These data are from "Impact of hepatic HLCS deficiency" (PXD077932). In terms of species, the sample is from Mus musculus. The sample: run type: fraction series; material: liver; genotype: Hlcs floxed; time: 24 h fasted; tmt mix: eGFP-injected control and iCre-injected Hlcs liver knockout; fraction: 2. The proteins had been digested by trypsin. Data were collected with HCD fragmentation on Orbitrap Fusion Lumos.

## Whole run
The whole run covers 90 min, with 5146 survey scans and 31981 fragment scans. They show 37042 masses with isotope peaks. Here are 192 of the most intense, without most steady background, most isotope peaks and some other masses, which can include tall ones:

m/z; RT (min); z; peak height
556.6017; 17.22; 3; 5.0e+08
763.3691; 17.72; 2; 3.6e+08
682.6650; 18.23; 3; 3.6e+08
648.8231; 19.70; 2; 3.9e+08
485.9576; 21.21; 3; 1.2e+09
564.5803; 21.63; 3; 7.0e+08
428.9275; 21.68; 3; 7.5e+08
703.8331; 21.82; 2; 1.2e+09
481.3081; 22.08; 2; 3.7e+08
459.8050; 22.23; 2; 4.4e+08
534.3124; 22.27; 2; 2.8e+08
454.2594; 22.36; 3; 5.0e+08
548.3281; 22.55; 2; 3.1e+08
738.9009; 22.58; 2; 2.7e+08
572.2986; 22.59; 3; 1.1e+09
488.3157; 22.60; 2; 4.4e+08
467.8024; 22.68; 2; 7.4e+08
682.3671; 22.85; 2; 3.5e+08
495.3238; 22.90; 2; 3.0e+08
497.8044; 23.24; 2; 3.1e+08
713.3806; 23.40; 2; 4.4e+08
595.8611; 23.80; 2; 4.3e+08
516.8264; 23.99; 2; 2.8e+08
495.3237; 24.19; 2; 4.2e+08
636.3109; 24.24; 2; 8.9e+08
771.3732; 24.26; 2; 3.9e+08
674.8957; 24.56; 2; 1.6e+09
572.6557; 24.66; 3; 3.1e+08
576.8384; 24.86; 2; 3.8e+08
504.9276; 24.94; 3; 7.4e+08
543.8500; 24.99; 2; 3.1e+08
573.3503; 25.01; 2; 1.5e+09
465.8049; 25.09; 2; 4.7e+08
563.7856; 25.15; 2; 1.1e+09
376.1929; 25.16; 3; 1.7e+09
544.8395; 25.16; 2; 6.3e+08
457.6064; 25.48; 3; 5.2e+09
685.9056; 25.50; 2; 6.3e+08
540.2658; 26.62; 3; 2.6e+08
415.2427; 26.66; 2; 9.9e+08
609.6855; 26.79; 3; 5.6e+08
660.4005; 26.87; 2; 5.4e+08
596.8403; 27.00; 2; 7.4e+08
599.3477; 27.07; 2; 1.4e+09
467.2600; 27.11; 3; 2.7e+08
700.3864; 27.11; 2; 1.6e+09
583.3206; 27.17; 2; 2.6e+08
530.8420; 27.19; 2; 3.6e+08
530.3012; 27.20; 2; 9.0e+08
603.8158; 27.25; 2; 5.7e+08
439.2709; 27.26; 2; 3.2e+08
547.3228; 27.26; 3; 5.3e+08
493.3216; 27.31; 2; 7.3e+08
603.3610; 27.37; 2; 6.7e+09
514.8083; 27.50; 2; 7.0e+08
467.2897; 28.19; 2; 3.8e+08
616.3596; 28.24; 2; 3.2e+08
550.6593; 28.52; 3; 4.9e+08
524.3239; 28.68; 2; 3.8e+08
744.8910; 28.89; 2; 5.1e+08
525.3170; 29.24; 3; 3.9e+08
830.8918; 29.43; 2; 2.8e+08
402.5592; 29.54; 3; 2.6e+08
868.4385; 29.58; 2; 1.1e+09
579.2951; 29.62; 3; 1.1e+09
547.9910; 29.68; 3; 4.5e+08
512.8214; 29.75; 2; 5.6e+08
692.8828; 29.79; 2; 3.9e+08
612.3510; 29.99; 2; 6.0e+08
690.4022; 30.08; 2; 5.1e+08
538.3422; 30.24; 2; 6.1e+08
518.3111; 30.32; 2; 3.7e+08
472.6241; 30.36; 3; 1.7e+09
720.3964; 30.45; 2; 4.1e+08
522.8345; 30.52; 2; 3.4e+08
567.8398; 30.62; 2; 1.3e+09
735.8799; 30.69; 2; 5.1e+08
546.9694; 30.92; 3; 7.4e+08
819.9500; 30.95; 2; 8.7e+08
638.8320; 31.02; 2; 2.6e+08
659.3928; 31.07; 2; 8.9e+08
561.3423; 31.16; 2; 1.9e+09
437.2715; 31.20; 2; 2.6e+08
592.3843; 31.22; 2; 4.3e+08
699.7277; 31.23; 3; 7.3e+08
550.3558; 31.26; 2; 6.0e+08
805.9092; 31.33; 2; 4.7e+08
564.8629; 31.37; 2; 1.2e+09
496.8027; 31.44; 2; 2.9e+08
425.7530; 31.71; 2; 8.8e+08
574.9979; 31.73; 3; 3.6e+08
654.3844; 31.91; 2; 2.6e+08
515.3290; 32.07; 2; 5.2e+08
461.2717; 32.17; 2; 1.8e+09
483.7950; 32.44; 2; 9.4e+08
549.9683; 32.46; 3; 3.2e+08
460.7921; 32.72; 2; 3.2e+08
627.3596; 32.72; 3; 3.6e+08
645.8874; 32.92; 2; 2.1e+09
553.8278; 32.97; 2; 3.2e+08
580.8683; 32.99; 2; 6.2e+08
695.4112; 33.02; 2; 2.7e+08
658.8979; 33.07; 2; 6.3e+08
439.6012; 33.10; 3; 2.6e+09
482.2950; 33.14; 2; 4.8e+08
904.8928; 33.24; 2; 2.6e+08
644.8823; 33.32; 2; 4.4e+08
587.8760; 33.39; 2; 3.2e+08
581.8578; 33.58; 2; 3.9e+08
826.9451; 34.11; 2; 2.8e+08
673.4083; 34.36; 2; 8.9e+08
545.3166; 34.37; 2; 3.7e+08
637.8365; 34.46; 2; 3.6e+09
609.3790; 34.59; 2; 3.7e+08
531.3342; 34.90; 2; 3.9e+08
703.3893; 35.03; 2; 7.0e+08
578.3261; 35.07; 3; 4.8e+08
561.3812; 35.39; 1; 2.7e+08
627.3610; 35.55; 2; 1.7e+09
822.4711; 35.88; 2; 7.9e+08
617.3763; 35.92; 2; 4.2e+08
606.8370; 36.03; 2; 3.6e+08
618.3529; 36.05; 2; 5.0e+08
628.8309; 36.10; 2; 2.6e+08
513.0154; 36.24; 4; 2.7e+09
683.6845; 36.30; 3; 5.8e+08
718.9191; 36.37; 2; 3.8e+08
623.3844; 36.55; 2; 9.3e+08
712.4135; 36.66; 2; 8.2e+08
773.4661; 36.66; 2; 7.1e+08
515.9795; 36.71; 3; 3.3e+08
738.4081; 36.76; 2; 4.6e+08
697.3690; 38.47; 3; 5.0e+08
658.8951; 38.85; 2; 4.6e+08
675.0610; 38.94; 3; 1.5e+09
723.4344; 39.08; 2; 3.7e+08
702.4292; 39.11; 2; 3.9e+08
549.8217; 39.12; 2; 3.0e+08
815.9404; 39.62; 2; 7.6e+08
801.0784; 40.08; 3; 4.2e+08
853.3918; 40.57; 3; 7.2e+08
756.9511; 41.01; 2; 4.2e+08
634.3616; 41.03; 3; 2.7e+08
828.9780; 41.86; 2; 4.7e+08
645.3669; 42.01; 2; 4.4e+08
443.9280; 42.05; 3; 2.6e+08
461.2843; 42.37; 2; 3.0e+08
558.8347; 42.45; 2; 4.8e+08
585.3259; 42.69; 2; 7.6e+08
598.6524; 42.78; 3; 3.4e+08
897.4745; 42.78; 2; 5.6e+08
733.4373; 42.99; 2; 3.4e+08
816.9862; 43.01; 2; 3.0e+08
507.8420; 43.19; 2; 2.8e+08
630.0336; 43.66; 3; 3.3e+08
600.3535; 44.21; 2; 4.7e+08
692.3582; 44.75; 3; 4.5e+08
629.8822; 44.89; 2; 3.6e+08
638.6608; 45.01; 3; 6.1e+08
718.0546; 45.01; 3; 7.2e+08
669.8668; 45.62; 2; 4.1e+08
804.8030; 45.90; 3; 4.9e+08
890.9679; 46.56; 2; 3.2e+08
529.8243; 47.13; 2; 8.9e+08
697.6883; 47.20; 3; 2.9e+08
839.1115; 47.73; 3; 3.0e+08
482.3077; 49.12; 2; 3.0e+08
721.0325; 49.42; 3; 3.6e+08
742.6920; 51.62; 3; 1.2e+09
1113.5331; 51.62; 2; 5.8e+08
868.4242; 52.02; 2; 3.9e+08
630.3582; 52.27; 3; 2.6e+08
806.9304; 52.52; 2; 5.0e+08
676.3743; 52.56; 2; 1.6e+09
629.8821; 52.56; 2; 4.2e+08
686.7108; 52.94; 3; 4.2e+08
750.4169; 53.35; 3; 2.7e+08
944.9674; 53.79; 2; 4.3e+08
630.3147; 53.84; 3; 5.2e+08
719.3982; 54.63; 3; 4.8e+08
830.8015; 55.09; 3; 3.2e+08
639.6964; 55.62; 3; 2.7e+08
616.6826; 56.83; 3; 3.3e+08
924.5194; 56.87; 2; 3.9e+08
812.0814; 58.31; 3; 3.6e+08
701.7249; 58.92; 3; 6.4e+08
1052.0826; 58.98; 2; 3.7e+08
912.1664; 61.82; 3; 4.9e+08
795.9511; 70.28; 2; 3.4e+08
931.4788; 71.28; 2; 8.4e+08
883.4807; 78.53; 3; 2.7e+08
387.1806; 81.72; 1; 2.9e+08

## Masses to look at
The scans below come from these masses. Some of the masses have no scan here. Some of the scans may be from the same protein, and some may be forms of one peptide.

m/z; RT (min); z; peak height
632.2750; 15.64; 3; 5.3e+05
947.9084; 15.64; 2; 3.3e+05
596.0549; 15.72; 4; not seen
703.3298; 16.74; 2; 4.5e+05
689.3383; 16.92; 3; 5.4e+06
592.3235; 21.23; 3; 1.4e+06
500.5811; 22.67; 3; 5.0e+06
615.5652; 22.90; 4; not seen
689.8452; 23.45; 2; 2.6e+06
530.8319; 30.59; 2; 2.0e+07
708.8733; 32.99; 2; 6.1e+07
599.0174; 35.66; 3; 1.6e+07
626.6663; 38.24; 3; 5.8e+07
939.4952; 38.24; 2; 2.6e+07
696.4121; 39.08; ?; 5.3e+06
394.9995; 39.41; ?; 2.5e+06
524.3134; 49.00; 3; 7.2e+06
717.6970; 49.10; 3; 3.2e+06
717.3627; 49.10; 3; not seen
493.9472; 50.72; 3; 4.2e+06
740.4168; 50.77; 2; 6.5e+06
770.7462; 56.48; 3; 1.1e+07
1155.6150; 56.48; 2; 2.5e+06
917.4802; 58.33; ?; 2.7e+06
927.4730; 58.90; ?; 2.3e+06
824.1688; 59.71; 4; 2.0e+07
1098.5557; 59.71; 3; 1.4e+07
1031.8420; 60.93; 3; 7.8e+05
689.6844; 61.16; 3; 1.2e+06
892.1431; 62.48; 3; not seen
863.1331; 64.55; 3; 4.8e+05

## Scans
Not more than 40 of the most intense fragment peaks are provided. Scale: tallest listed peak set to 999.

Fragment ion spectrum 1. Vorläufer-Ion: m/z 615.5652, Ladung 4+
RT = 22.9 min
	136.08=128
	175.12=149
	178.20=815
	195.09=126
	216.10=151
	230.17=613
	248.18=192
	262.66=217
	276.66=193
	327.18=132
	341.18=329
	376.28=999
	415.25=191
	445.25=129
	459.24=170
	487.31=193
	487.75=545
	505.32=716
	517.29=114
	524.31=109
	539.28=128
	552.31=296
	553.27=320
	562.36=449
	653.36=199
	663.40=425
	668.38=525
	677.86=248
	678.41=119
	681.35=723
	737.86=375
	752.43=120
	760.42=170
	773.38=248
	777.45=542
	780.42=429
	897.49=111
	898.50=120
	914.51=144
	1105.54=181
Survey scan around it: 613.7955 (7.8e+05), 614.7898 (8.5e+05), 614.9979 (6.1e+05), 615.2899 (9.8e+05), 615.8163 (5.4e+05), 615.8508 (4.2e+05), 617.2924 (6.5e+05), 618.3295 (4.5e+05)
First choice: [+229.1629]-GQHEVHGMPSANAHNTWK[+229.1629]
Certainty: high, 99%
From: Stromal cell-derived factor 2-like protein 1 (Sdf2l1, Q9ESP1)
Annotated peaks: 195.09 int(HG); 216.10 int(NT); 230.17 cleaved tag; 276.66 b(3)++; 341.18 b(4)++; 376.28 y(1)+; 415.25 b(2)+; 459.24 b(6)++; 487.75 b(7)++; 524.31 a(3)+; 552.31 b(3)+; 553.27 b(8)++; 562.36 y(2)+; 653.36 a(4)+; 663.40 y(3)+; 677.86 y(10)++; 681.35 b(4)+; 737.86 b(12)++; 752.43 a(5)+; 760.42 y(4)-NH3+; 773.38 b(13)++; 777.45 y(4)+; 780.42 b(5)+; 914.51 y(5)+; 1105.54 b(8)+

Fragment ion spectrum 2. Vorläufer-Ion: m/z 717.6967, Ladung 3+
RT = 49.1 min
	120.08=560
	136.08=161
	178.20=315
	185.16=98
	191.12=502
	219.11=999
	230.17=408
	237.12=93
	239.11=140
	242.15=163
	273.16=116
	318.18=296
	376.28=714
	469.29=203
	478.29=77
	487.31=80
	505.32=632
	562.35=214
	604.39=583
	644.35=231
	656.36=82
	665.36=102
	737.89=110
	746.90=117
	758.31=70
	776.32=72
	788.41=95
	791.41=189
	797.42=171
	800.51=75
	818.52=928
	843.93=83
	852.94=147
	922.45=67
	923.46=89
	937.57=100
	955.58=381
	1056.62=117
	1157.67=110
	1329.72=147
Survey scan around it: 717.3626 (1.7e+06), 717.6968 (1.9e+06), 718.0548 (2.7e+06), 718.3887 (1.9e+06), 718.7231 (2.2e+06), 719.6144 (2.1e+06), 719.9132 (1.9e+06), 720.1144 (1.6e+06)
First choice: [+229.1629]-DGLEFMQQSEGHWK[+229.1629] isolated at M+1
Certainty: medium, 80%
From: Tetratricopeptide repeat protein 38 (Ttc38, A3KMP2), if the peptide is right
Annotated peaks: 120.08 Imm-F; 230.17 cleaved tag; 376.28 y(1)+; 487.31 a(3)+; 562.35 y(2)+; 644.35 b(4)+; 791.41 b(5)+; 922.45 b(6)+; 923.46 b(6)+ isotope

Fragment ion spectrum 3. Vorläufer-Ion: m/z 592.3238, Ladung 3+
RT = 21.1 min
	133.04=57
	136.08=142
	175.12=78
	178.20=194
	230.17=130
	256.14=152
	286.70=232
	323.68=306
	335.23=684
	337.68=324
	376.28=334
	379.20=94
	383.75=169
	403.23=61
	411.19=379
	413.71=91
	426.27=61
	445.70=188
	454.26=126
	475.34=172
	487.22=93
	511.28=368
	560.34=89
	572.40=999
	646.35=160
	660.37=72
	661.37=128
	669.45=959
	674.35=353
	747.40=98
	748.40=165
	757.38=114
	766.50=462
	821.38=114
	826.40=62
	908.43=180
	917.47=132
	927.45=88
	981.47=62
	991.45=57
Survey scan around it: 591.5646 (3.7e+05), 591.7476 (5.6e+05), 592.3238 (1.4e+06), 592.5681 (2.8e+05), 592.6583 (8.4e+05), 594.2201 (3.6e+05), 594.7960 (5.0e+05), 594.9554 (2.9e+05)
First choice: [+229.1629]-SHGYM[+15.9949]STPPPVK[+229.1629]
Certainty: high, 99%
From: Protein FAM210A (Fam210a, Q8BGY7)
Annotated peaks: 136.08 Imm-Y; 230.17 cleaved tag; 256.14 b(3)++; 286.70 y(3)++; 335.23 y(4)++; 337.68 b(4)++; 376.28 y(1)+; 383.75 y(5)++; 411.19 b(5)++; 426.27 a(2)+; 445.70 b(6)-H2O++; 454.26 b(2)+; 475.34 y(2)+; 511.28 b(3)+; 572.40 y(3)+; 646.35 a(4)+; 669.45 y(4)+; 674.35 b(4)+; 757.38 b(5)-CH4SO+; 766.50 y(5)+; 821.38 b(5)+; 991.45 b(7)-H2O+

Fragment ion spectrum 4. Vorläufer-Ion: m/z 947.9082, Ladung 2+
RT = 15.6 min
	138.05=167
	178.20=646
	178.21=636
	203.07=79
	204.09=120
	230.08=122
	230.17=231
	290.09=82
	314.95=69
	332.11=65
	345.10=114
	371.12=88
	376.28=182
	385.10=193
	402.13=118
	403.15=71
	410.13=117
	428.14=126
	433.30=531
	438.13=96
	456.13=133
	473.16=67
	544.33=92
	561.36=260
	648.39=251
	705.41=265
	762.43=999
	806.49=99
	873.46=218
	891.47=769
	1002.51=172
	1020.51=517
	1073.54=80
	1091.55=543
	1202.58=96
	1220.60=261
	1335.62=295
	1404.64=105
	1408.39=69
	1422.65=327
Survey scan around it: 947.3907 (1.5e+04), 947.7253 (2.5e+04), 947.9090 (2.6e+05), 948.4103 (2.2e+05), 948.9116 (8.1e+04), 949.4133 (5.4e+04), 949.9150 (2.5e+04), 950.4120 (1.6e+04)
First choice: DNDGASDEAEEGGSQGK[+229.1629]
Certainty: high, 99%
From: Protein phosphatase 1B (Ppm1b, Q99NF7)
Annotated peaks: 203.07 int(SD); 230.08 b(2)+; 230.17 cleaved tag; 332.11 int(SDE); 345.10 b(3)+; 376.28 y(1)+; 385.10 b(4)-NH3+; 402.13 b(4)+; 403.15 int(ASDE); 433.30 y(2)+; 456.13 b(5)-NH3+; 473.16 b(5)+; 544.33 y(3)-NH3+; 561.36 y(3)+; 648.39 y(4)+; 705.41 y(5)+; 762.43 y(6)+; 873.46 y(7)-H2O+; 891.47 y(7)+; 1002.51 y(8)-H2O+; 1020.51 y(8)+; 1073.54 y(9)-H2O+; 1091.55 y(9)+; 1202.58 y(10)-H2O+; 1220.60 y(10)+; 1335.62 y(11)+; 1404.64 y(12)-H2O+; 1422.65 y(12)+

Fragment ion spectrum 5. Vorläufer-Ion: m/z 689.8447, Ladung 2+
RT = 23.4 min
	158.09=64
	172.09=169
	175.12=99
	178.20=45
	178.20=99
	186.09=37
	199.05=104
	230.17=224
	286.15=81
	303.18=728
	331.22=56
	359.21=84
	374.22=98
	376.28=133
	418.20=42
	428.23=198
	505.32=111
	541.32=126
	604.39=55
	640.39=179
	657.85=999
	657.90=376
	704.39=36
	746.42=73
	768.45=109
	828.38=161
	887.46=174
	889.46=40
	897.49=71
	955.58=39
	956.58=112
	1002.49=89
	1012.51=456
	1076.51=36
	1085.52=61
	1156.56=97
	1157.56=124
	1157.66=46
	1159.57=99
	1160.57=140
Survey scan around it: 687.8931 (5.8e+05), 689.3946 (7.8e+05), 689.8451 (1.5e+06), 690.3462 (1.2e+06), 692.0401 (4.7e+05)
First choice: [+229.1629]-M[+15.9949]DLVQEDQR
Certainty: high, 99%
From: Ras-related GTP-binding protein A (Rraga, Q80X95) (or a close relative)
Annotated peaks: 158.09 y(1)-NH3+; 175.12 y(1)+; 230.17 cleaved tag; 286.15 y(2)-NH3+; 303.18 y(2)+; 418.20 y(3)+; 428.23 b(2)-CH4SO+; 541.32 b(3)-CH4SO+; 640.39 b(4)-CH4SO+; 657.85 p-CH4SO++; 704.39 b(4)+; 768.45 b(5)-CH4SO+; 887.46 y(7)+; 897.49 b(6)-CH4SO+; 1002.49 y(8)+; 1012.51 b(7)-CH4SO+; 1076.51 b(7)+

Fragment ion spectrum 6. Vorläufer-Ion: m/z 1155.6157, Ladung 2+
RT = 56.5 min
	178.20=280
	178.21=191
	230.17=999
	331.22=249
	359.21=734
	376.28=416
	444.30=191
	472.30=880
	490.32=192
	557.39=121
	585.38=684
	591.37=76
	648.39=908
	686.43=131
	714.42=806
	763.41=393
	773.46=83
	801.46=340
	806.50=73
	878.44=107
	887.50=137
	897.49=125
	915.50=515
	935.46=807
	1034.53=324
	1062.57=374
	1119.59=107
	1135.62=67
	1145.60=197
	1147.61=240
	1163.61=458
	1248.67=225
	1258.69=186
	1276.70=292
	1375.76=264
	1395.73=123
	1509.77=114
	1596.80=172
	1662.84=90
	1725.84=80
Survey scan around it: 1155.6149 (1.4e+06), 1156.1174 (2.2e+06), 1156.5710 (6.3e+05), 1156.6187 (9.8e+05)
First choice: [+229.1629]-ELLESNFTLVGDDGTNK[+229.1629]
Certainty: high, 99%
From: PAT complex subunit CCDC47 (Ccdc47, Q9D024)
Annotated peaks: 230.17 cleaved tag; 331.22 a(1)+; 359.21 b(1)+; 376.28 y(1)+; 444.30 a(2)+; 472.30 b(2)+; 490.32 y(2)+; 557.39 a(3)+; 585.38 b(3)+; 591.37 y(3)+; 648.39 y(4)+; 686.43 a(4)+; 714.42 b(4)+; 763.41 y(5)+; 773.46 a(5)+; 801.46 b(5)+; 878.44 y(6)+; 887.50 a(6)+; 897.49 b(6)-H2O+; 915.50 b(6)+; 935.46 y(7)+; 1034.53 y(8)+; 1062.57 b(7)+; 1135.62 a(8)+; 1145.60 b(8)-H2O+; 1147.61 y(9)+; 1163.61 b(8)+; 1248.67 y(10)+; 1258.69 b(9)-H2O+; 1276.70 b(9)+; 1375.76 b(10)+; 1395.73 y(11)+; 1509.77 y(12)+; 1596.80 y(13)+; 1662.84 b(13)+; 1725.84 y(14)+

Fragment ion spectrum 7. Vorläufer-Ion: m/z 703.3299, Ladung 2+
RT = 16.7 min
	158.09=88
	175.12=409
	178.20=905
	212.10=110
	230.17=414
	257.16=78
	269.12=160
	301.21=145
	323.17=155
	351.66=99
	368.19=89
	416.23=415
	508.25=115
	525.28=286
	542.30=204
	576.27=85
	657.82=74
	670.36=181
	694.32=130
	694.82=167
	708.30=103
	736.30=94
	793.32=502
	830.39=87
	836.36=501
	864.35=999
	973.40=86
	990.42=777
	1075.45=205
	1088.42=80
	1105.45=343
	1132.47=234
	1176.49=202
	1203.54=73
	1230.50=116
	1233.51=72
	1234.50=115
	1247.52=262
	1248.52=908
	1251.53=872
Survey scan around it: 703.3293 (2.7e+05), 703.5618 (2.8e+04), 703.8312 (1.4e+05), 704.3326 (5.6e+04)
First choice: [+229.1629]-ADC[+57.0215]C[+57.0215]GAPNGVR
Certainty: high, 99%
From: Sphingosine-1-phosphate phosphatase 1 (Sgpp1, Q9JI99)
Annotated peaks: 158.09 y(1)-NH3+; 175.12 y(1)+; 212.10 int(PN); 230.17 cleaved tag; 257.16 y(2)-NH3+; 269.12 int(PNG); 301.21 b(1)+; 368.19 int(PNGV); 416.23 b(2)+; 525.28 y(5)-NH3+; 542.30 y(5)+; 576.27 b(3)+; 670.36 y(7)+; 694.32 p-H2O++; 694.82 p-NH3++; 708.30 a(4)+; 736.30 b(4)+; 793.32 b(5)+; 830.39 y(8)+; 836.36 a(6)+; 864.35 b(6)+; 973.40 y(9)-NH3+; 990.42 y(9)+; 1075.45 b(8)+; 1088.42 y(10)-NH3+; 1105.45 y(10)+; 1132.47 b(9)+

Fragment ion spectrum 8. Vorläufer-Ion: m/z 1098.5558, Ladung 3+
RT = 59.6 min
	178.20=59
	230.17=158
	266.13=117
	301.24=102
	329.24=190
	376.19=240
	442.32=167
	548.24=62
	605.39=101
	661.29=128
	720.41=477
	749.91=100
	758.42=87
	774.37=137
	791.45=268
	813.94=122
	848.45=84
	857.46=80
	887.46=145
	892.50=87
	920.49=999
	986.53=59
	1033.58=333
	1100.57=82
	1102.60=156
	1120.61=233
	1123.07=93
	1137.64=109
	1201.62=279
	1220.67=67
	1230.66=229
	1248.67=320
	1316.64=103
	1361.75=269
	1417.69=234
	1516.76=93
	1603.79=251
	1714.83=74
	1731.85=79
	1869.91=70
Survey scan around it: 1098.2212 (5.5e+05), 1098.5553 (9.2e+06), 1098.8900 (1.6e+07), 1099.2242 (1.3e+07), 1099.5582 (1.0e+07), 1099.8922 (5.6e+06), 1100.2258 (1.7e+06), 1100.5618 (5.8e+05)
First choice: [+229.1629]-VLYDAEISQIHQSVTDTNVILSM[+15.9949]DNSR
Certainty: high, 99%
From: Keratin, type II cytoskeletal 2 epidermal (KRT2, P35908, Homo sapiens) (or a close relative), a common contaminant
Annotated peaks: 230.17 cleaved tag; 266.13 int(HQ); 301.24 a(1)+; 329.24 b(1)+; 376.19 y(3)+; 442.32 b(2)+; 605.39 b(3)+; 661.29 y(6)-CH4SO+; 720.41 b(4)+; 749.91 b(11)++; 774.37 y(7)-CH4SO+; 791.45 b(5)+; 813.94 b(12)++; 848.45 b(13)-H2O++; 857.46 b(13)++; 887.46 y(8)-CH4SO+; 892.50 a(6)+; 920.49 b(6)+; 986.53 y(9)-CH4SO+; 1033.58 b(7)+; 1100.57 y(10)-CH4SO+; 1102.60 b(8)-H2O+; 1120.61 b(8)+; 1201.62 y(11)-CH4SO+; 1220.67 a(9)+; 1230.66 b(9)-H2O+; 1248.67 b(9)+; 1316.64 y(12)-CH4SO+; 1361.75 b(10)+; 1417.69 y(13)-CH4SO+; 1516.76 b(25)++; 1603.79 y(15)-CH4SO+; 1731.85 y(16)-CH4SO+

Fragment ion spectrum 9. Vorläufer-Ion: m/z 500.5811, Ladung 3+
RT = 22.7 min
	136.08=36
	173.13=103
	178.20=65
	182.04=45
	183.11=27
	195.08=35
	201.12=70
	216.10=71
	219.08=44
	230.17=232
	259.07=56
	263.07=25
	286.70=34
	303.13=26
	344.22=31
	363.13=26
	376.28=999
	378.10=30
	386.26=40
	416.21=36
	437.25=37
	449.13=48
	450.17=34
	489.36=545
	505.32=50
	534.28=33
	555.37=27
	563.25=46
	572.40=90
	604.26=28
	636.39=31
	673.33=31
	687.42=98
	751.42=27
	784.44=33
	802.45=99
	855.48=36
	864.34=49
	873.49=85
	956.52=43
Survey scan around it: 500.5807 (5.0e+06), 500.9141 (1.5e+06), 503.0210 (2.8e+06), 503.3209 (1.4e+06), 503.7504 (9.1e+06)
First choice: SSQDMLSVM[+15.9949]EK[+229.1629]
Certainty: low, 45%
From: Plasma protease C1 inhibitor (Serping1, P97290), if the peptide is right
Annotated peaks: 230.17 cleaved tag; 303.13 b(3)+; 376.28 y(1)+; 505.32 y(2)+; 687.42 y(4)-CH4SO+; 751.42 y(4)+

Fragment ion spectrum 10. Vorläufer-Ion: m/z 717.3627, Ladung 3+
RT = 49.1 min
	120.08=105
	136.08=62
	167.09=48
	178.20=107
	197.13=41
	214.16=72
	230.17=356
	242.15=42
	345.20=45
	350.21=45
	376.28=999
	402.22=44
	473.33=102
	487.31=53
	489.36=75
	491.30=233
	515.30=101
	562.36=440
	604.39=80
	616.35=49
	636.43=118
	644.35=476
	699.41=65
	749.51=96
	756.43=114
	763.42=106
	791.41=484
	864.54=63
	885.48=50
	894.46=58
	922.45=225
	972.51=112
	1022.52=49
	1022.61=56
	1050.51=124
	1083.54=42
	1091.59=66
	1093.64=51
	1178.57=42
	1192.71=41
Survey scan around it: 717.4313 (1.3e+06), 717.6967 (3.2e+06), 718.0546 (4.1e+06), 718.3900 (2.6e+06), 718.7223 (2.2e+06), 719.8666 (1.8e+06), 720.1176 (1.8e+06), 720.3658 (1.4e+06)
First choice: [+229.1629]-DGLEFMQQSEGHWK[+229.1629]
Certainty: high, 99%
From: Tetratricopeptide repeat protein 38 (Ttc38, A3KMP2)
Annotated peaks: 120.08 Imm-F; 230.17 cleaved tag; 345.20 b(1)+; 350.21 y(3)++; 376.28 y(1)+; 402.22 b(2)+; 487.31 a(3)+; 515.30 b(3)+; 562.36 y(2)+; 616.35 a(4)+; 644.35 b(4)+; 699.41 y(3)+; 756.43 y(4)+; 763.42 a(5)+; 791.41 b(5)+; 885.48 y(5)+; 894.46 a(6)+; 922.45 b(6)+; 972.51 y(6)+; 1022.52 a(7)+; 1050.51 b(7)+; 1083.54 y(7)-NH3+; 1178.57 b(8)+

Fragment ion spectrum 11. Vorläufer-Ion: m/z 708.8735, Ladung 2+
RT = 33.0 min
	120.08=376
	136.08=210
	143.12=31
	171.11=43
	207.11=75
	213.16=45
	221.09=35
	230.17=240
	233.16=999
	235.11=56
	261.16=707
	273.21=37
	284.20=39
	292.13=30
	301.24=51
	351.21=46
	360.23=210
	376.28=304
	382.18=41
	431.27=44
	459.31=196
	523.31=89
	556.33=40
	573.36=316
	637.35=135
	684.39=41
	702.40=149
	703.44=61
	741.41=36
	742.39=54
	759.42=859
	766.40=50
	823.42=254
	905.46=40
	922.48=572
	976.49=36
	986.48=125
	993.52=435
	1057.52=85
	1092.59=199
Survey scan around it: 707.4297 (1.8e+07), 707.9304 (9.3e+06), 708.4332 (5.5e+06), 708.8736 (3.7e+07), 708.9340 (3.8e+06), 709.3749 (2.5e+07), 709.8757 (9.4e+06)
First choice: FIVAYGENM[+15.9949]K[+229.1629]
Certainty: high, 99%
From: Thiol S-methyltransferase TMT1B (Tmt1b, Q9DD20)
Annotated peaks: 120.08 Imm-F; 136.08 Imm-Y; 143.12 int(VA-CO); 171.11 int(VA); 207.11 int(AY-CO); 213.16 int(IV); 221.09 int(YG); 230.17 cleaved tag; 233.16 a(2)+; 235.11 int(AY); 261.16 b(2)+; 284.20 int(IVA); 292.13 int(AYG); 360.23 b(3)+; 376.28 y(1)+; 431.27 b(4)+; 459.31 y(2)-CH4SO+; 523.31 y(2)+; 573.36 y(3)-CH4SO+; 637.35 y(3)+; 702.40 y(4)-CH4SO+; 759.42 y(5)-CH4SO+; 766.40 y(4)+; 823.42 y(5)+; 922.48 y(6)-CH4SO+; 986.48 y(6)+; 993.52 y(7)-CH4SO+; 1057.52 y(7)+; 1092.59 y(8)-CH4SO+

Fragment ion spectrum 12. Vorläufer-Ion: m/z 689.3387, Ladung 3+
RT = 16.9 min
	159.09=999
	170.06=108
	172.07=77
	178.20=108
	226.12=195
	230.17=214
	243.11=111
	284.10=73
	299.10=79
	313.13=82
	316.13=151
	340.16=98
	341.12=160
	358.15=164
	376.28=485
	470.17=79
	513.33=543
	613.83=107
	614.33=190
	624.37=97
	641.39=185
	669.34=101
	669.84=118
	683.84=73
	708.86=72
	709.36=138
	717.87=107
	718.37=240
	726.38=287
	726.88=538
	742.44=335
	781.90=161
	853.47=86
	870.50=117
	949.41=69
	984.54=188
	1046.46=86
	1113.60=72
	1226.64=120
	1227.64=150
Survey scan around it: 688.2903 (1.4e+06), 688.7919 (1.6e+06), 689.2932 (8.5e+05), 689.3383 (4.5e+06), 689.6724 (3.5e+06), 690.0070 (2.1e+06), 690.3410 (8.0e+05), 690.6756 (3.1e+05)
First choice: GNWEQPQNQNQTQHK[+229.1629]
Certainty: high, 99%
From: Ubiquitin-associated protein 2-like (Ubap2l, Q80X50)
Annotated peaks: 159.09 Imm-W; 172.07 b(2)+; 226.12 int(QP); 230.17 cleaved tag; 243.11 int(QN); 316.13 int(WE); 340.16 int(PQN); 341.12 b(3)-NH3+; 358.15 b(3)+; 376.28 y(1)+; 470.17 b(4)-NH3+; 513.33 y(2)+; 613.83 y(8)++; 624.37 y(3)-NH3+; 641.39 y(3)+; 669.34 y(9)-NH3++; 669.84 y(9)-NH3++ isotope; 717.87 y(10)-NH3++; 726.38 y(10)++; 742.44 y(4)+; 781.90 y(11)-NH3++; 853.47 y(5)-NH3+; 870.50 y(5)+; 984.54 y(6)+; 1226.64 y(8)+; 1227.64 y(8)+ isotope

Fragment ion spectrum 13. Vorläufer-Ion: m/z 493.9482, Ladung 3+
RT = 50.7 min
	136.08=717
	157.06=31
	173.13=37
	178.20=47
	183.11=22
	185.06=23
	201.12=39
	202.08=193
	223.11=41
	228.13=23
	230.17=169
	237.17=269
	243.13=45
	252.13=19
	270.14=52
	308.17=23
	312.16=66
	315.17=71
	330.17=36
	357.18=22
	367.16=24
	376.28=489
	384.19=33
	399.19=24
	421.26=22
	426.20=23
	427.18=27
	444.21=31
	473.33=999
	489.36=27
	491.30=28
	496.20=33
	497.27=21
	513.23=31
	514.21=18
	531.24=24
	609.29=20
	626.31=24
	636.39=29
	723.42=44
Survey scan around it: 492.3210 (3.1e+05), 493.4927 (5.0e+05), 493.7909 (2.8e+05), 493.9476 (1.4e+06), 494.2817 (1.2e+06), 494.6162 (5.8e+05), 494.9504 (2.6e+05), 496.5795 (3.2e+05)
First choice: SNLESILSYPK[+229.1629]
Certainty: high, 99%
From: Plasma protease C1 inhibitor (Serping1, P97290)
Annotated peaks: 136.08 Imm-Y; 173.13 int(SI-CO); 183.11 int(SI-H2O); 185.06 b(2)-NH3+; 201.12 int(SI); 202.08 b(2)+; 228.13 int(NL); 230.17 cleaved tag; 237.17 y(2)++; 243.13 int(LE); 312.16 int(LES-H2O); 315.17 b(3)+; 330.17 int(LES); 357.18 int(NLE); 376.28 y(1)+; 426.20 b(4)-H2O+; 427.18 b(4)-NH3+; 444.21 b(4)+; 473.33 y(2)+; 513.23 b(5)-H2O+; 514.21 b(5)-NH3+; 531.24 b(5)+; 626.31 b(6)-H2O+; 636.39 y(3)+; 723.42 y(4)+

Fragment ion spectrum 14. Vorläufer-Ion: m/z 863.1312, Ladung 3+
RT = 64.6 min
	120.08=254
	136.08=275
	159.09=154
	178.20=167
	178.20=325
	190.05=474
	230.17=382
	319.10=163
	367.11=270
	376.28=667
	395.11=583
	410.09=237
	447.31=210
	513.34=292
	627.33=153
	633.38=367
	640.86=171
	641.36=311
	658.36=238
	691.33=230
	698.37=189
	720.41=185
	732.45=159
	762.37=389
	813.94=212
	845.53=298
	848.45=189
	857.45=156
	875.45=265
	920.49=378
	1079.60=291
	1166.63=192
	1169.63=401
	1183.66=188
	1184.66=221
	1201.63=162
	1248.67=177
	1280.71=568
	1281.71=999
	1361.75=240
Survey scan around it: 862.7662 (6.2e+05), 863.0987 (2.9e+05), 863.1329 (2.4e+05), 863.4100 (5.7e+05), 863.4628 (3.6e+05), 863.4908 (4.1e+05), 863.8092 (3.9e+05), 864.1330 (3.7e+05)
Against scan 8, this peptide measures about 706.27 Da lighter. Recurring here: scan 8's b(4)+, b(6)+, b(9)+, b(10)+, b(12)++ and b(13)++.
First choice: [+229.1629]-VLYDAEISQIHQSVTDTNVIL
Certainty: medium, 75%
From: Keratin, type II cytoskeletal 2 epidermal (KRT2, P35908, Homo sapiens) (or a close relative), a common contaminant, if the peptide is right
Annotated peaks: 136.08 Imm-Y; 230.17 cleaved tag; 720.41 b(4)+; 813.94 b(12)++; 848.45 b(13)-H2O++; 857.45 b(13)++; 920.49 b(6)+; 1248.67 b(9)+; 1361.75 b(10)+

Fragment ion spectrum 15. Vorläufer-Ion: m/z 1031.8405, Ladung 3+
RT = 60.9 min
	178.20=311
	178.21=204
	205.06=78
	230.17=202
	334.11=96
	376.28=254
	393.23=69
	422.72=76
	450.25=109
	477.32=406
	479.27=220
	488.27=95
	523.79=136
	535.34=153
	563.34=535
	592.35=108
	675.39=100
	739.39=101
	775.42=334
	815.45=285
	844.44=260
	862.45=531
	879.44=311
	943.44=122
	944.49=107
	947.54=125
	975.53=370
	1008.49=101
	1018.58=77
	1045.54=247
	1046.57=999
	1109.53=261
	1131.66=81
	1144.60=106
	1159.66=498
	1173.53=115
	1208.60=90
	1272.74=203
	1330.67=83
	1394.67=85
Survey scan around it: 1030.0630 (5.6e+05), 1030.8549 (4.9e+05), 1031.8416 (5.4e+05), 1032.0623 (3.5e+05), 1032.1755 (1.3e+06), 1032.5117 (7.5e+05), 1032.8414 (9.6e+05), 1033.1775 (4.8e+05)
First choice: [+229.1629]-YGLPDSLAILSEM[+15.9949]GEVTEGMM[+31.9898]DTK[+229.1629]
Certainty: low, 45%
Competing matches: [+229.1629]-YGLPDSLAILSEM[+15.9949]GEVTEGM[+31.9898]MDTK[+229.1629], low, 45%
The site of the modification is ambiguous.
From: PAT complex subunit CCDC47 (Ccdc47, Q9D024)
Annotated peaks for the leading candidate: 205.06 int(M[+15.9949]G); 230.17 cleaved tag; 334.11 int(EM[+15.9949]G); 376.28 y(1)+; 393.23 b(1)+; 450.25 b(2)+; 477.32 y(2)+; 535.34 a(3)+; 563.34 b(3)+; 592.35 y(3)+; 775.42 b(5)+; 844.44 b(6)-H2O+; 862.45 b(6)+; 943.44 y(6)+; 947.54 a(7)+; 975.53 b(7)+; 1018.58 a(8)+; 1046.57 b(8)+; 1131.66 a(9)+; 1159.66 b(9)+; 1173.53 y(8)+; 1272.74 b(10)+

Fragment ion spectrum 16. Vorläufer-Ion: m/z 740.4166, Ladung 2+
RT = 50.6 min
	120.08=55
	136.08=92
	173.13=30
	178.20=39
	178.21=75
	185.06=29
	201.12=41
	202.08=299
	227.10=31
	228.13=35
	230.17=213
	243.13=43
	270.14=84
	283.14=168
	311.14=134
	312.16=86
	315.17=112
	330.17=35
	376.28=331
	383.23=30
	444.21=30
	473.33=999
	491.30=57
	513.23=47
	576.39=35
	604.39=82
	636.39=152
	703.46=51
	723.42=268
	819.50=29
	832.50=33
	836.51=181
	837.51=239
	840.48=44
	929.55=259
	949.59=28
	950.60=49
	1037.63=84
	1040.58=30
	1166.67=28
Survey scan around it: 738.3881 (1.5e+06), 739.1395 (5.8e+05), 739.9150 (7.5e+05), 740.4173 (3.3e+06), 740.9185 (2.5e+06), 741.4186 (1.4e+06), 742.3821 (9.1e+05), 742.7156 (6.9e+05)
Same neutral mass as scan 13, at another charge and at about the same time. The peaks in common include that scan's b(2)+, b(3)+, b(4)+, y(1)+, y(2)+, y(3)+ and y(4)+.
First choice: SNLESILSYPK[+229.1629]
Certainty: high, 99%
From: Plasma protease C1 inhibitor (Serping1, P97290)
Annotated peaks: 136.08 Imm-Y; 173.13 int(SI-CO); 185.06 b(2)-NH3+; 201.12 int(SI); 202.08 b(2)+; 228.13 int(NL); 230.17 cleaved tag; 243.13 int(LE); 312.16 int(LES-H2O); 315.17 b(3)+; 330.17 int(LES); 376.28 y(1)+; 444.21 b(4)+; 473.33 y(2)+; 513.23 b(5)-H2O+; 636.39 y(3)+; 723.42 y(4)+; 836.51 y(5)+; 949.59 y(6)+

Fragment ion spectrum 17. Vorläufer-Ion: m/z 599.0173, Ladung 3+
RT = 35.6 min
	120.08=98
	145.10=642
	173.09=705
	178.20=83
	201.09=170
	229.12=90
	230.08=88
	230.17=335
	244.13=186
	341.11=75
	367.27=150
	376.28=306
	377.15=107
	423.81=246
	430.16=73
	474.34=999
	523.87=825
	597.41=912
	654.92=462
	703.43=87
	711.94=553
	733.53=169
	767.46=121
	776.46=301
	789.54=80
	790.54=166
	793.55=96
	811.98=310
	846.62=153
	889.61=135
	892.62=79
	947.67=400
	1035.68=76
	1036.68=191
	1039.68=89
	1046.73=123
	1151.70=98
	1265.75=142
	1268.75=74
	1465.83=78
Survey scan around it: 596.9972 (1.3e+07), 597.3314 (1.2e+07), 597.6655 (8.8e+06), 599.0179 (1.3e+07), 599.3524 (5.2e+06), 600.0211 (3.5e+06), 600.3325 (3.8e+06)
First choice: TAAENDFVTLK[+229.1629]K[+229.1629]
Certainty: high, 99%
From: Keratin, type II cytoskeletal 2 epidermal (KRT2, P35908, Homo sapiens) (or a close relative), a common contaminant
Annotated peaks: 120.08 Imm-F; 145.10 a(2)+; 173.09 b(2)+; 201.09 int(AE); 230.08 int(ND); 230.17 cleaved tag; 244.13 b(3)+; 367.27 y(2)++; 376.28 y(1)+; 377.15 int(NDF); 423.81 y(3)++; 430.16 int(AEND); 474.34 y(4)++; 523.87 y(5)++; 597.41 y(6)++; 654.92 y(7)++; 703.43 y(8)-NH3++; 711.94 y(8)++; 733.53 y(2)+; 767.46 y(9)-H2O++; 776.46 y(9)++; 811.98 y(10)++; 846.62 y(3)+; 947.67 y(4)+; 1046.73 y(5)+

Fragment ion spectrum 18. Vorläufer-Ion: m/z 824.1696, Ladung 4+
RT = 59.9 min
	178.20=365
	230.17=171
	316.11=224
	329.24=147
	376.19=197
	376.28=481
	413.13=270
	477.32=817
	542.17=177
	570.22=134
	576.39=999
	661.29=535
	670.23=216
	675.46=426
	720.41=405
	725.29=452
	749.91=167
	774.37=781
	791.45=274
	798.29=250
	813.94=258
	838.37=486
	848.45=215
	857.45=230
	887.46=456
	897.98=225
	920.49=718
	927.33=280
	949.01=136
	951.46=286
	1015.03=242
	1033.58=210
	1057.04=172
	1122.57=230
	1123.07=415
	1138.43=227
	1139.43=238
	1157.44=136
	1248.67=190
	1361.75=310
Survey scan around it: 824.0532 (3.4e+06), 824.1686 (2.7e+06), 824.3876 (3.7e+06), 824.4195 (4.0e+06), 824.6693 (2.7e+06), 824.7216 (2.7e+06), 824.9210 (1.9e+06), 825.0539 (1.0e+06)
Same neutral mass as scan 8, at another charge and at about the same time. Shared peaks include scan 8's b(6)+, b(7)+, b(9)+, b(10)+, b(11)++, b(12)++, b(13)++ and y(3)+.
First choice: [+229.1629]-VLYDAEISQIHQSVTDTNVILSM[+15.9949]DNSR
Certainty: high, 99%
From: Keratin, type II cytoskeletal 2 epidermal (KRT2, P35908, Homo sapiens) (or a close relative), a common contaminant
Annotated peaks: 230.17 cleaved tag; 316.11 int(DAE); 329.24 b(1)+; 376.19 y(3)+; 661.29 y(6)-CH4SO+; 720.41 b(4)+; 725.29 y(6)+; 749.91 b(11)++; 774.37 y(7)-CH4SO+; 791.45 b(5)+; 813.94 b(12)++; 838.37 y(7)+; 848.45 b(13)-H2O++; 857.45 b(13)++; 887.46 y(8)-CH4SO+; 897.98 b(14)-H2O++; 920.49 b(6)+; 949.01 b(15)-NH3++; 951.46 y(8)+; 1015.03 b(16)++; 1033.58 b(7)+; 1057.04 b(17)-NH3++; 1122.57 b(18)++; 1123.07 b(18)++ isotope; 1248.67 b(9)+; 1361.75 b(10)+

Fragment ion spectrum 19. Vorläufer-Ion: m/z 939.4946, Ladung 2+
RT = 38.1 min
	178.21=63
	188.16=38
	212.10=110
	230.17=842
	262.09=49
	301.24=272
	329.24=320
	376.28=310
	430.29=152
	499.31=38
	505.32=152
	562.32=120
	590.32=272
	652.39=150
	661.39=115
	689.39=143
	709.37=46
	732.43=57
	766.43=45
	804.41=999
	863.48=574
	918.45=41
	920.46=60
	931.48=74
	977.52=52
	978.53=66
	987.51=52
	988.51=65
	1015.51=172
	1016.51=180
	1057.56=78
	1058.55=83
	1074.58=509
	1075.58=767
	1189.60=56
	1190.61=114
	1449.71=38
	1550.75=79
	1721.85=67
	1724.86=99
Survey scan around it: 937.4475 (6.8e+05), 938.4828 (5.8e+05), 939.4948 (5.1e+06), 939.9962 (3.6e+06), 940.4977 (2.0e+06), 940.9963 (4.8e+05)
First choice: [+229.1629]-VTC[+57.0215]VDPNPNFEK[+229.1629]
Certainty: high, 99%
From: Thiol S-methyltransferase TMT1B (Tmt1b, Q9DD20)
Annotated peaks: 212.10 int(PN); 230.17 cleaved tag; 262.09 int(TC[+57.0215]); 301.24 a(1)+; 329.24 b(1)+; 376.28 y(1)+; 430.29 b(2)+; 505.32 y(2)+; 562.32 a(3)+; 590.32 b(3)+; 652.39 y(3)+; 661.39 a(4)+; 689.39 b(4)+; 766.43 y(4)+; 804.41 b(5)+; 863.48 y(5)+; 977.52 y(6)+; 987.51 a(7)+; 988.51 a(7)+ isotope; 1015.51 b(7)+; 1016.51 b(7)+ isotope; 1057.56 y(7)-NH3+; 1058.55 y(7)-NH3+ isotope; 1074.58 y(7)+; 1189.60 y(8)+

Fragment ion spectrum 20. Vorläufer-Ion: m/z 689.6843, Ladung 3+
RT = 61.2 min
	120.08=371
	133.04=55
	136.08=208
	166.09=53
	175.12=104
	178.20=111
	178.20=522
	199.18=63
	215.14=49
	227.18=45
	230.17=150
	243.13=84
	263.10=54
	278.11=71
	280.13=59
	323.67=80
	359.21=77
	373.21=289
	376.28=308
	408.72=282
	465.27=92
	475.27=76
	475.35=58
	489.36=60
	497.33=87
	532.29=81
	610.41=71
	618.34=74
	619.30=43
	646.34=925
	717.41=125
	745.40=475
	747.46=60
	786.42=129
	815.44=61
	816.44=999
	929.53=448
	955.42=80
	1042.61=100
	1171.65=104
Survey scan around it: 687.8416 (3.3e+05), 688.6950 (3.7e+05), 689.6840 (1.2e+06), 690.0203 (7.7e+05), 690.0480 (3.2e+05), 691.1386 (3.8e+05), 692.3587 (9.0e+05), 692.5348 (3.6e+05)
First choice: [+229.1629]-GTSGNVALLELGC[+57.0215]GTGANF
Certainty: high, 99%
From: Thiol S-methyltransferase TMT1B (Tmt1b, Q9DD20)
Annotated peaks: 120.08 Imm-F; 133.04 Imm-C(cam); 166.09 y(1)+; 199.18 int(LL-CO); 215.14 int(LE-CO); 227.18 int(LL); 230.17 cleaved tag; 243.13 int(LE); 263.10 y(2)-NH3+; 280.13 y(2)+; 475.27 b(3)+; 532.29 b(4)+; 618.34 a(5)+; 646.34 b(5)+; 717.41 a(6)+; 745.40 b(6)+; 816.44 b(7)+; 929.53 b(8)+; 1042.61 b(9)+; 1171.65 b(10)+

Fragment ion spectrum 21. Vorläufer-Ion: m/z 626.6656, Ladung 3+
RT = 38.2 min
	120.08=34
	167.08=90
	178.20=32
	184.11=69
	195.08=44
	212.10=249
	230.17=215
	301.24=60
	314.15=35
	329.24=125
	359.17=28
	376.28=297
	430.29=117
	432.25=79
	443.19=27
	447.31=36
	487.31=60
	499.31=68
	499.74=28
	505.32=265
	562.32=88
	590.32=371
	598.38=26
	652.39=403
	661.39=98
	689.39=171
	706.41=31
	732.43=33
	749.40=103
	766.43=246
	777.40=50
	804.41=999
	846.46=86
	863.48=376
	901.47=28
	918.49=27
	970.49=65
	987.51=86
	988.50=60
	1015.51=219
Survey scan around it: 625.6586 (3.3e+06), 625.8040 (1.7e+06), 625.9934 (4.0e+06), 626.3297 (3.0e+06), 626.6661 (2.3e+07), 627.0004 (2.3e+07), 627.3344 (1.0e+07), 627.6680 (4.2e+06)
The same neutral mass as scan 19, in a different charge state and at about the same time. The peaks in common include scan 19's b(4)+, b(5)+, b(7)+, y(1)+, y(2)+, y(3)+, y(4)+ and y(5)+.
First choice: [+229.1629]-VTC[+57.0215]VDPNPNFEK[+229.1629]
Certainty: high, 99%
From: Thiol S-methyltransferase TMT1B (Tmt1b, Q9DD20)
Annotated peaks: 120.08 Imm-F; 184.11 int(PN-CO); 212.10 int(PN); 230.17 cleaved tag; 301.24 a(1)+; 329.24 b(1)+; 359.17 int(PNF); 376.28 y(1)+; 430.29 b(2)+; 432.25 y(5)++; 487.31 y(2)-H2O+; 505.32 y(2)+; 562.32 a(3)+; 590.32 b(3)+; 652.39 y(3)+; 661.39 a(4)+; 689.39 b(4)+; 749.40 y(4)-NH3+; 766.43 y(4)+; 804.41 b(5)+; 846.46 y(5)-NH3+; 863.48 y(5)+; 901.47 b(6)+; 987.51 a(7)+; 1015.51 b(7)+

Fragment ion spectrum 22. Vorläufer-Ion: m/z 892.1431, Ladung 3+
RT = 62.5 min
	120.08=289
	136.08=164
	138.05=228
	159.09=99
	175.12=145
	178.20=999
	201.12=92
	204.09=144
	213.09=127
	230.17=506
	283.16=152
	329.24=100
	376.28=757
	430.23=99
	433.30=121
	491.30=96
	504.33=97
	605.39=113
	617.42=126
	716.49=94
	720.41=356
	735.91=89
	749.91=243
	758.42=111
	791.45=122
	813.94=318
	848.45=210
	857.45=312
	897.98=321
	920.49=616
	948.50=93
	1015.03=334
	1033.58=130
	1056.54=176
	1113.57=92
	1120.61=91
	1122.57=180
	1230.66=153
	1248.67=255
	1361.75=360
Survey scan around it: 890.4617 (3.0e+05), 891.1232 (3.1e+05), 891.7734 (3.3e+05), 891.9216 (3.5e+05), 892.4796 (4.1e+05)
Relative to scan 8, the neutral mass is about 619.24 Da lighter. Shared peaks include that scan's b(6)+, b(7)+, b(8)+, b(9)+, b(10)+, b(11)++, b(12)++ and b(13)++.
First choice: [+229.1629]-VLYDAEISQIHQSVTDTNVILS
Certainty: high, 99%
From: Keratin, type II cytoskeletal 2 epidermal (KRT2, P35908, Homo sapiens) (or a close relative), a common contaminant
Annotated peaks: 136.08 Imm-Y; 201.12 y(2)-H2O+; 230.17 cleaved tag; 329.24 b(1)+; 605.39 b(3)+; 720.41 b(4)+; 749.91 b(11)++; 791.45 b(5)+; 813.94 b(12)++; 848.45 b(13)-H2O++; 857.45 b(13)++; 897.98 b(14)-H2O++; 920.49 b(6)+; 948.50 b(15)-H2O++; 1015.03 b(16)++; 1033.58 b(7)+; 1056.54 b(17)-H2O++; 1113.57 b(18)-H2O++; 1120.61 b(8)+; 1122.57 b(18)++; 1230.66 b(9)-H2O+; 1248.67 b(9)+; 1361.75 b(10)+

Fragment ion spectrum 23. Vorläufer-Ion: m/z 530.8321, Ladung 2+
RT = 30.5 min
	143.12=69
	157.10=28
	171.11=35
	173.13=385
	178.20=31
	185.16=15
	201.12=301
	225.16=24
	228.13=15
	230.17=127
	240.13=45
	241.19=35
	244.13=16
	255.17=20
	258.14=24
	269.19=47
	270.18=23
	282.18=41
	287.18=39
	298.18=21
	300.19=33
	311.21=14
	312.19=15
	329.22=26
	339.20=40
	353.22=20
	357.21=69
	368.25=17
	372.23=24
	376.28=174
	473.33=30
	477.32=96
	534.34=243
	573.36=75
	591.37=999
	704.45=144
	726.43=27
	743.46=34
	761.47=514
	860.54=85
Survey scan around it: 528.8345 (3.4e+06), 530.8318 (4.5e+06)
First choice: SLVGLGGTK[+229.1629]
Certainty: high, 99%
From: Keratin, type II cytoskeletal 2 epidermal (KRT2, P35908, Homo sapiens) (or a close relative), a common contaminant
Annotated peaks: 143.12 int(GL-CO); 157.10 int(VG); 171.11 int(GL); 173.13 a(2)+; 201.12 b(2)+; 228.13 int(GLG); 230.17 cleaved tag; 270.18 int(LVG); 282.18 b(3)-H2O+; 287.18 y(4)-H2O++; 300.19 b(3)+; 329.22 a(4)+; 339.20 b(4)-H2O+; 357.21 b(4)+; 372.23 y(6)-H2O++; 376.28 y(1)+; 477.32 y(2)+; 534.34 y(3)+; 573.36 y(4)-H2O+; 591.37 y(4)+; 704.45 y(5)+; 743.46 y(6)-H2O+; 761.47 y(6)+; 860.54 y(7)+

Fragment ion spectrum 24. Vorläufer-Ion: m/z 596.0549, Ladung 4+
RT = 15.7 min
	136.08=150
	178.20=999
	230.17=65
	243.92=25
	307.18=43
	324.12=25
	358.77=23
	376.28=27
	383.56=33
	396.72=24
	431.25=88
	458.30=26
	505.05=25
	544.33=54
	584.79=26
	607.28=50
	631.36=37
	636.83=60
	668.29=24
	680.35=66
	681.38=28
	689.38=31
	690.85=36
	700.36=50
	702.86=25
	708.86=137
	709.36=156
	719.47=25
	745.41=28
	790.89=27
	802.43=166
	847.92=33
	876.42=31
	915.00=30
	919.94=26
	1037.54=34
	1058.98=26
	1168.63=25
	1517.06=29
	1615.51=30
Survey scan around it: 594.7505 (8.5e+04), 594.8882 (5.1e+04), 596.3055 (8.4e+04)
First choice: [+229.1629]-GGSISGGGYGSGGGK[+229.1629]HSSGGGSR
Certainty: fairly high, 90%
From: Keratin, type II cytoskeletal 2 epidermal (KRT2, P35908, Homo sapiens) (or a close relative), a common contaminant
Annotated peaks: 136.08 Imm-Y; 230.17 cleaved tag; 431.25 b(3)+; 544.33 b(4)+; 607.28 y(7)+; 631.36 b(5)+; 636.83 y(12)++; 680.35 y(13)++; 708.86 y(14)++; 709.36 y(14)++ isotope; 745.41 b(7)+; 802.43 b(8)+

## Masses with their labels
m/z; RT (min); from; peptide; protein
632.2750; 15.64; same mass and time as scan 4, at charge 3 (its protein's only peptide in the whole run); DNDGASDEAEEGGSQGK[+229.1629]; Ppm1b (rests on one peptide)
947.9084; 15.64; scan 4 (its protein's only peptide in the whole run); DNDGASDEAEEGGSQGK[+229.1629]; Ppm1b (rests on one peptide)
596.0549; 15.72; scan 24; [+229.1629]-GGSISGGGYGSGGGK[+229.1629]HSSGGGSR; KRT2 of Homo sapiens (or a close relative), a contaminant
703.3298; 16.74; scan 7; [+229.1629]-ADC[+57.0215]C[+57.0215]GAPNGVR; Sgpp1
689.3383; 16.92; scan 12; GNWEQPQNQNQTQHK[+229.1629]; Ubap2l
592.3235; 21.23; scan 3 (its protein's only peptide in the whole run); [+229.1629]-SHGYM[+15.9949]STPPPVK[+229.1629]; Fam210a (rests on one peptide)
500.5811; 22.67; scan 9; SSQDMLSVM[+15.9949]EK[+229.1629] (only a guess); Serping1, if the peptide is right
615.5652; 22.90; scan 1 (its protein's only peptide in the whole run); [+229.1629]-GQHEVHGMPSANAHNTWK[+229.1629]; Sdf2l1 (rests on one peptide)
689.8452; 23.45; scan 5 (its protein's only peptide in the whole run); [+229.1629]-M[+15.9949]DLVQEDQR; Rraga (or a close relative) (rests on one peptide)
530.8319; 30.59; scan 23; SLVGLGGTK[+229.1629]; KRT2 of Homo sapiens (or a close relative), a contaminant
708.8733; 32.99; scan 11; FIVAYGENM[+15.9949]K[+229.1629]; Tmt1b
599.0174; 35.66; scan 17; TAAENDFVTLK[+229.1629]K[+229.1629]; KRT2 of Homo sapiens (or a close relative), a contaminant
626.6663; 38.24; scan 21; [+229.1629]-VTC[+57.0215]VDPNPNFEK[+229.1629]; Tmt1b
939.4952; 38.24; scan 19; [+229.1629]-VTC[+57.0215]VDPNPNFEK[+229.1629]; Tmt1b
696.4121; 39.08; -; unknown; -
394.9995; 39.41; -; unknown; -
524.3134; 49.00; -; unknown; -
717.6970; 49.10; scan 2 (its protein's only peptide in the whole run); [+229.1629]-DGLEFMQQSEGHWK[+229.1629] isolated at M+1 (uncertain); Ttc38, if the peptide is right (rests on one peptide)
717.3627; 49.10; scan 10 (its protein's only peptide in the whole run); [+229.1629]-DGLEFMQQSEGHWK[+229.1629]; Ttc38 (rests on one peptide)
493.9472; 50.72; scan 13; SNLESILSYPK[+229.1629]; Serping1
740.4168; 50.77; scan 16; SNLESILSYPK[+229.1629]; Serping1
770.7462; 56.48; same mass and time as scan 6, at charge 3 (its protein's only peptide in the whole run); [+229.1629]-ELLESNFTLVGDDGTNK[+229.1629]; Ccdc47 (rests on one peptide)
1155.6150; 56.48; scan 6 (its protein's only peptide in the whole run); [+229.1629]-ELLESNFTLVGDDGTNK[+229.1629]; Ccdc47 (rests on one peptide)
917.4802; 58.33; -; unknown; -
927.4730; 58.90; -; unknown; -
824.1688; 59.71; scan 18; [+229.1629]-VLYDAEISQIHQSVTDTNVILSM[+15.9949]DNSR; KRT2 of Homo sapiens (or a close relative), a contaminant
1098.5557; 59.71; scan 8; [+229.1629]-VLYDAEISQIHQSVTDTNVILSM[+15.9949]DNSR; KRT2 of Homo sapiens (or a close relative), a contaminant
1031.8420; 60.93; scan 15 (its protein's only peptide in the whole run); [+229.1629]-YGLPDSLAILSEM[+15.9949]GEVTEGMM[+31.9898]DTK[+229.1629] (site uncertain); Ccdc47 (rests on one peptide)
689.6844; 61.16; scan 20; [+229.1629]-GTSGNVALLELGC[+57.0215]GTGANF; Tmt1b
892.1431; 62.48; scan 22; [+229.1629]-VLYDAEISQIHQSVTDTNVILS; KRT2 of Homo sapiens (or a close relative), a contaminant
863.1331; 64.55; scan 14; [+229.1629]-VLYDAEISQIHQSVTDTNVIL (uncertain); KRT2 of Homo sapiens (or a close relative), a contaminant, if the peptide is right

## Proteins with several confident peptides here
- Scans 6 and 15: 2 peptides of PAT complex subunit CCDC47 (Ccdc47, Q9D024). These scans cover residues 173-189 and 293-316 of its 483 residues.
- Scans 8, 17, 18, 22, 23 and 24: 5 peptides of Keratin, type II cytoskeletal 2 epidermal (KRT2, P35908, Homo sapiens), a common contaminant. These scans cover residues 62-70, 276-287, 315-341 and 581-603 of its 639 residues. Scan 14 may belong here too.
- Scans 11, 19, 20 and 21: 3 peptides of Thiol S-methyltransferase TMT1B (Tmt1b, Q9DD20). These scans cover residues 67-85, 94-105 and 122-131 of its 244 residues.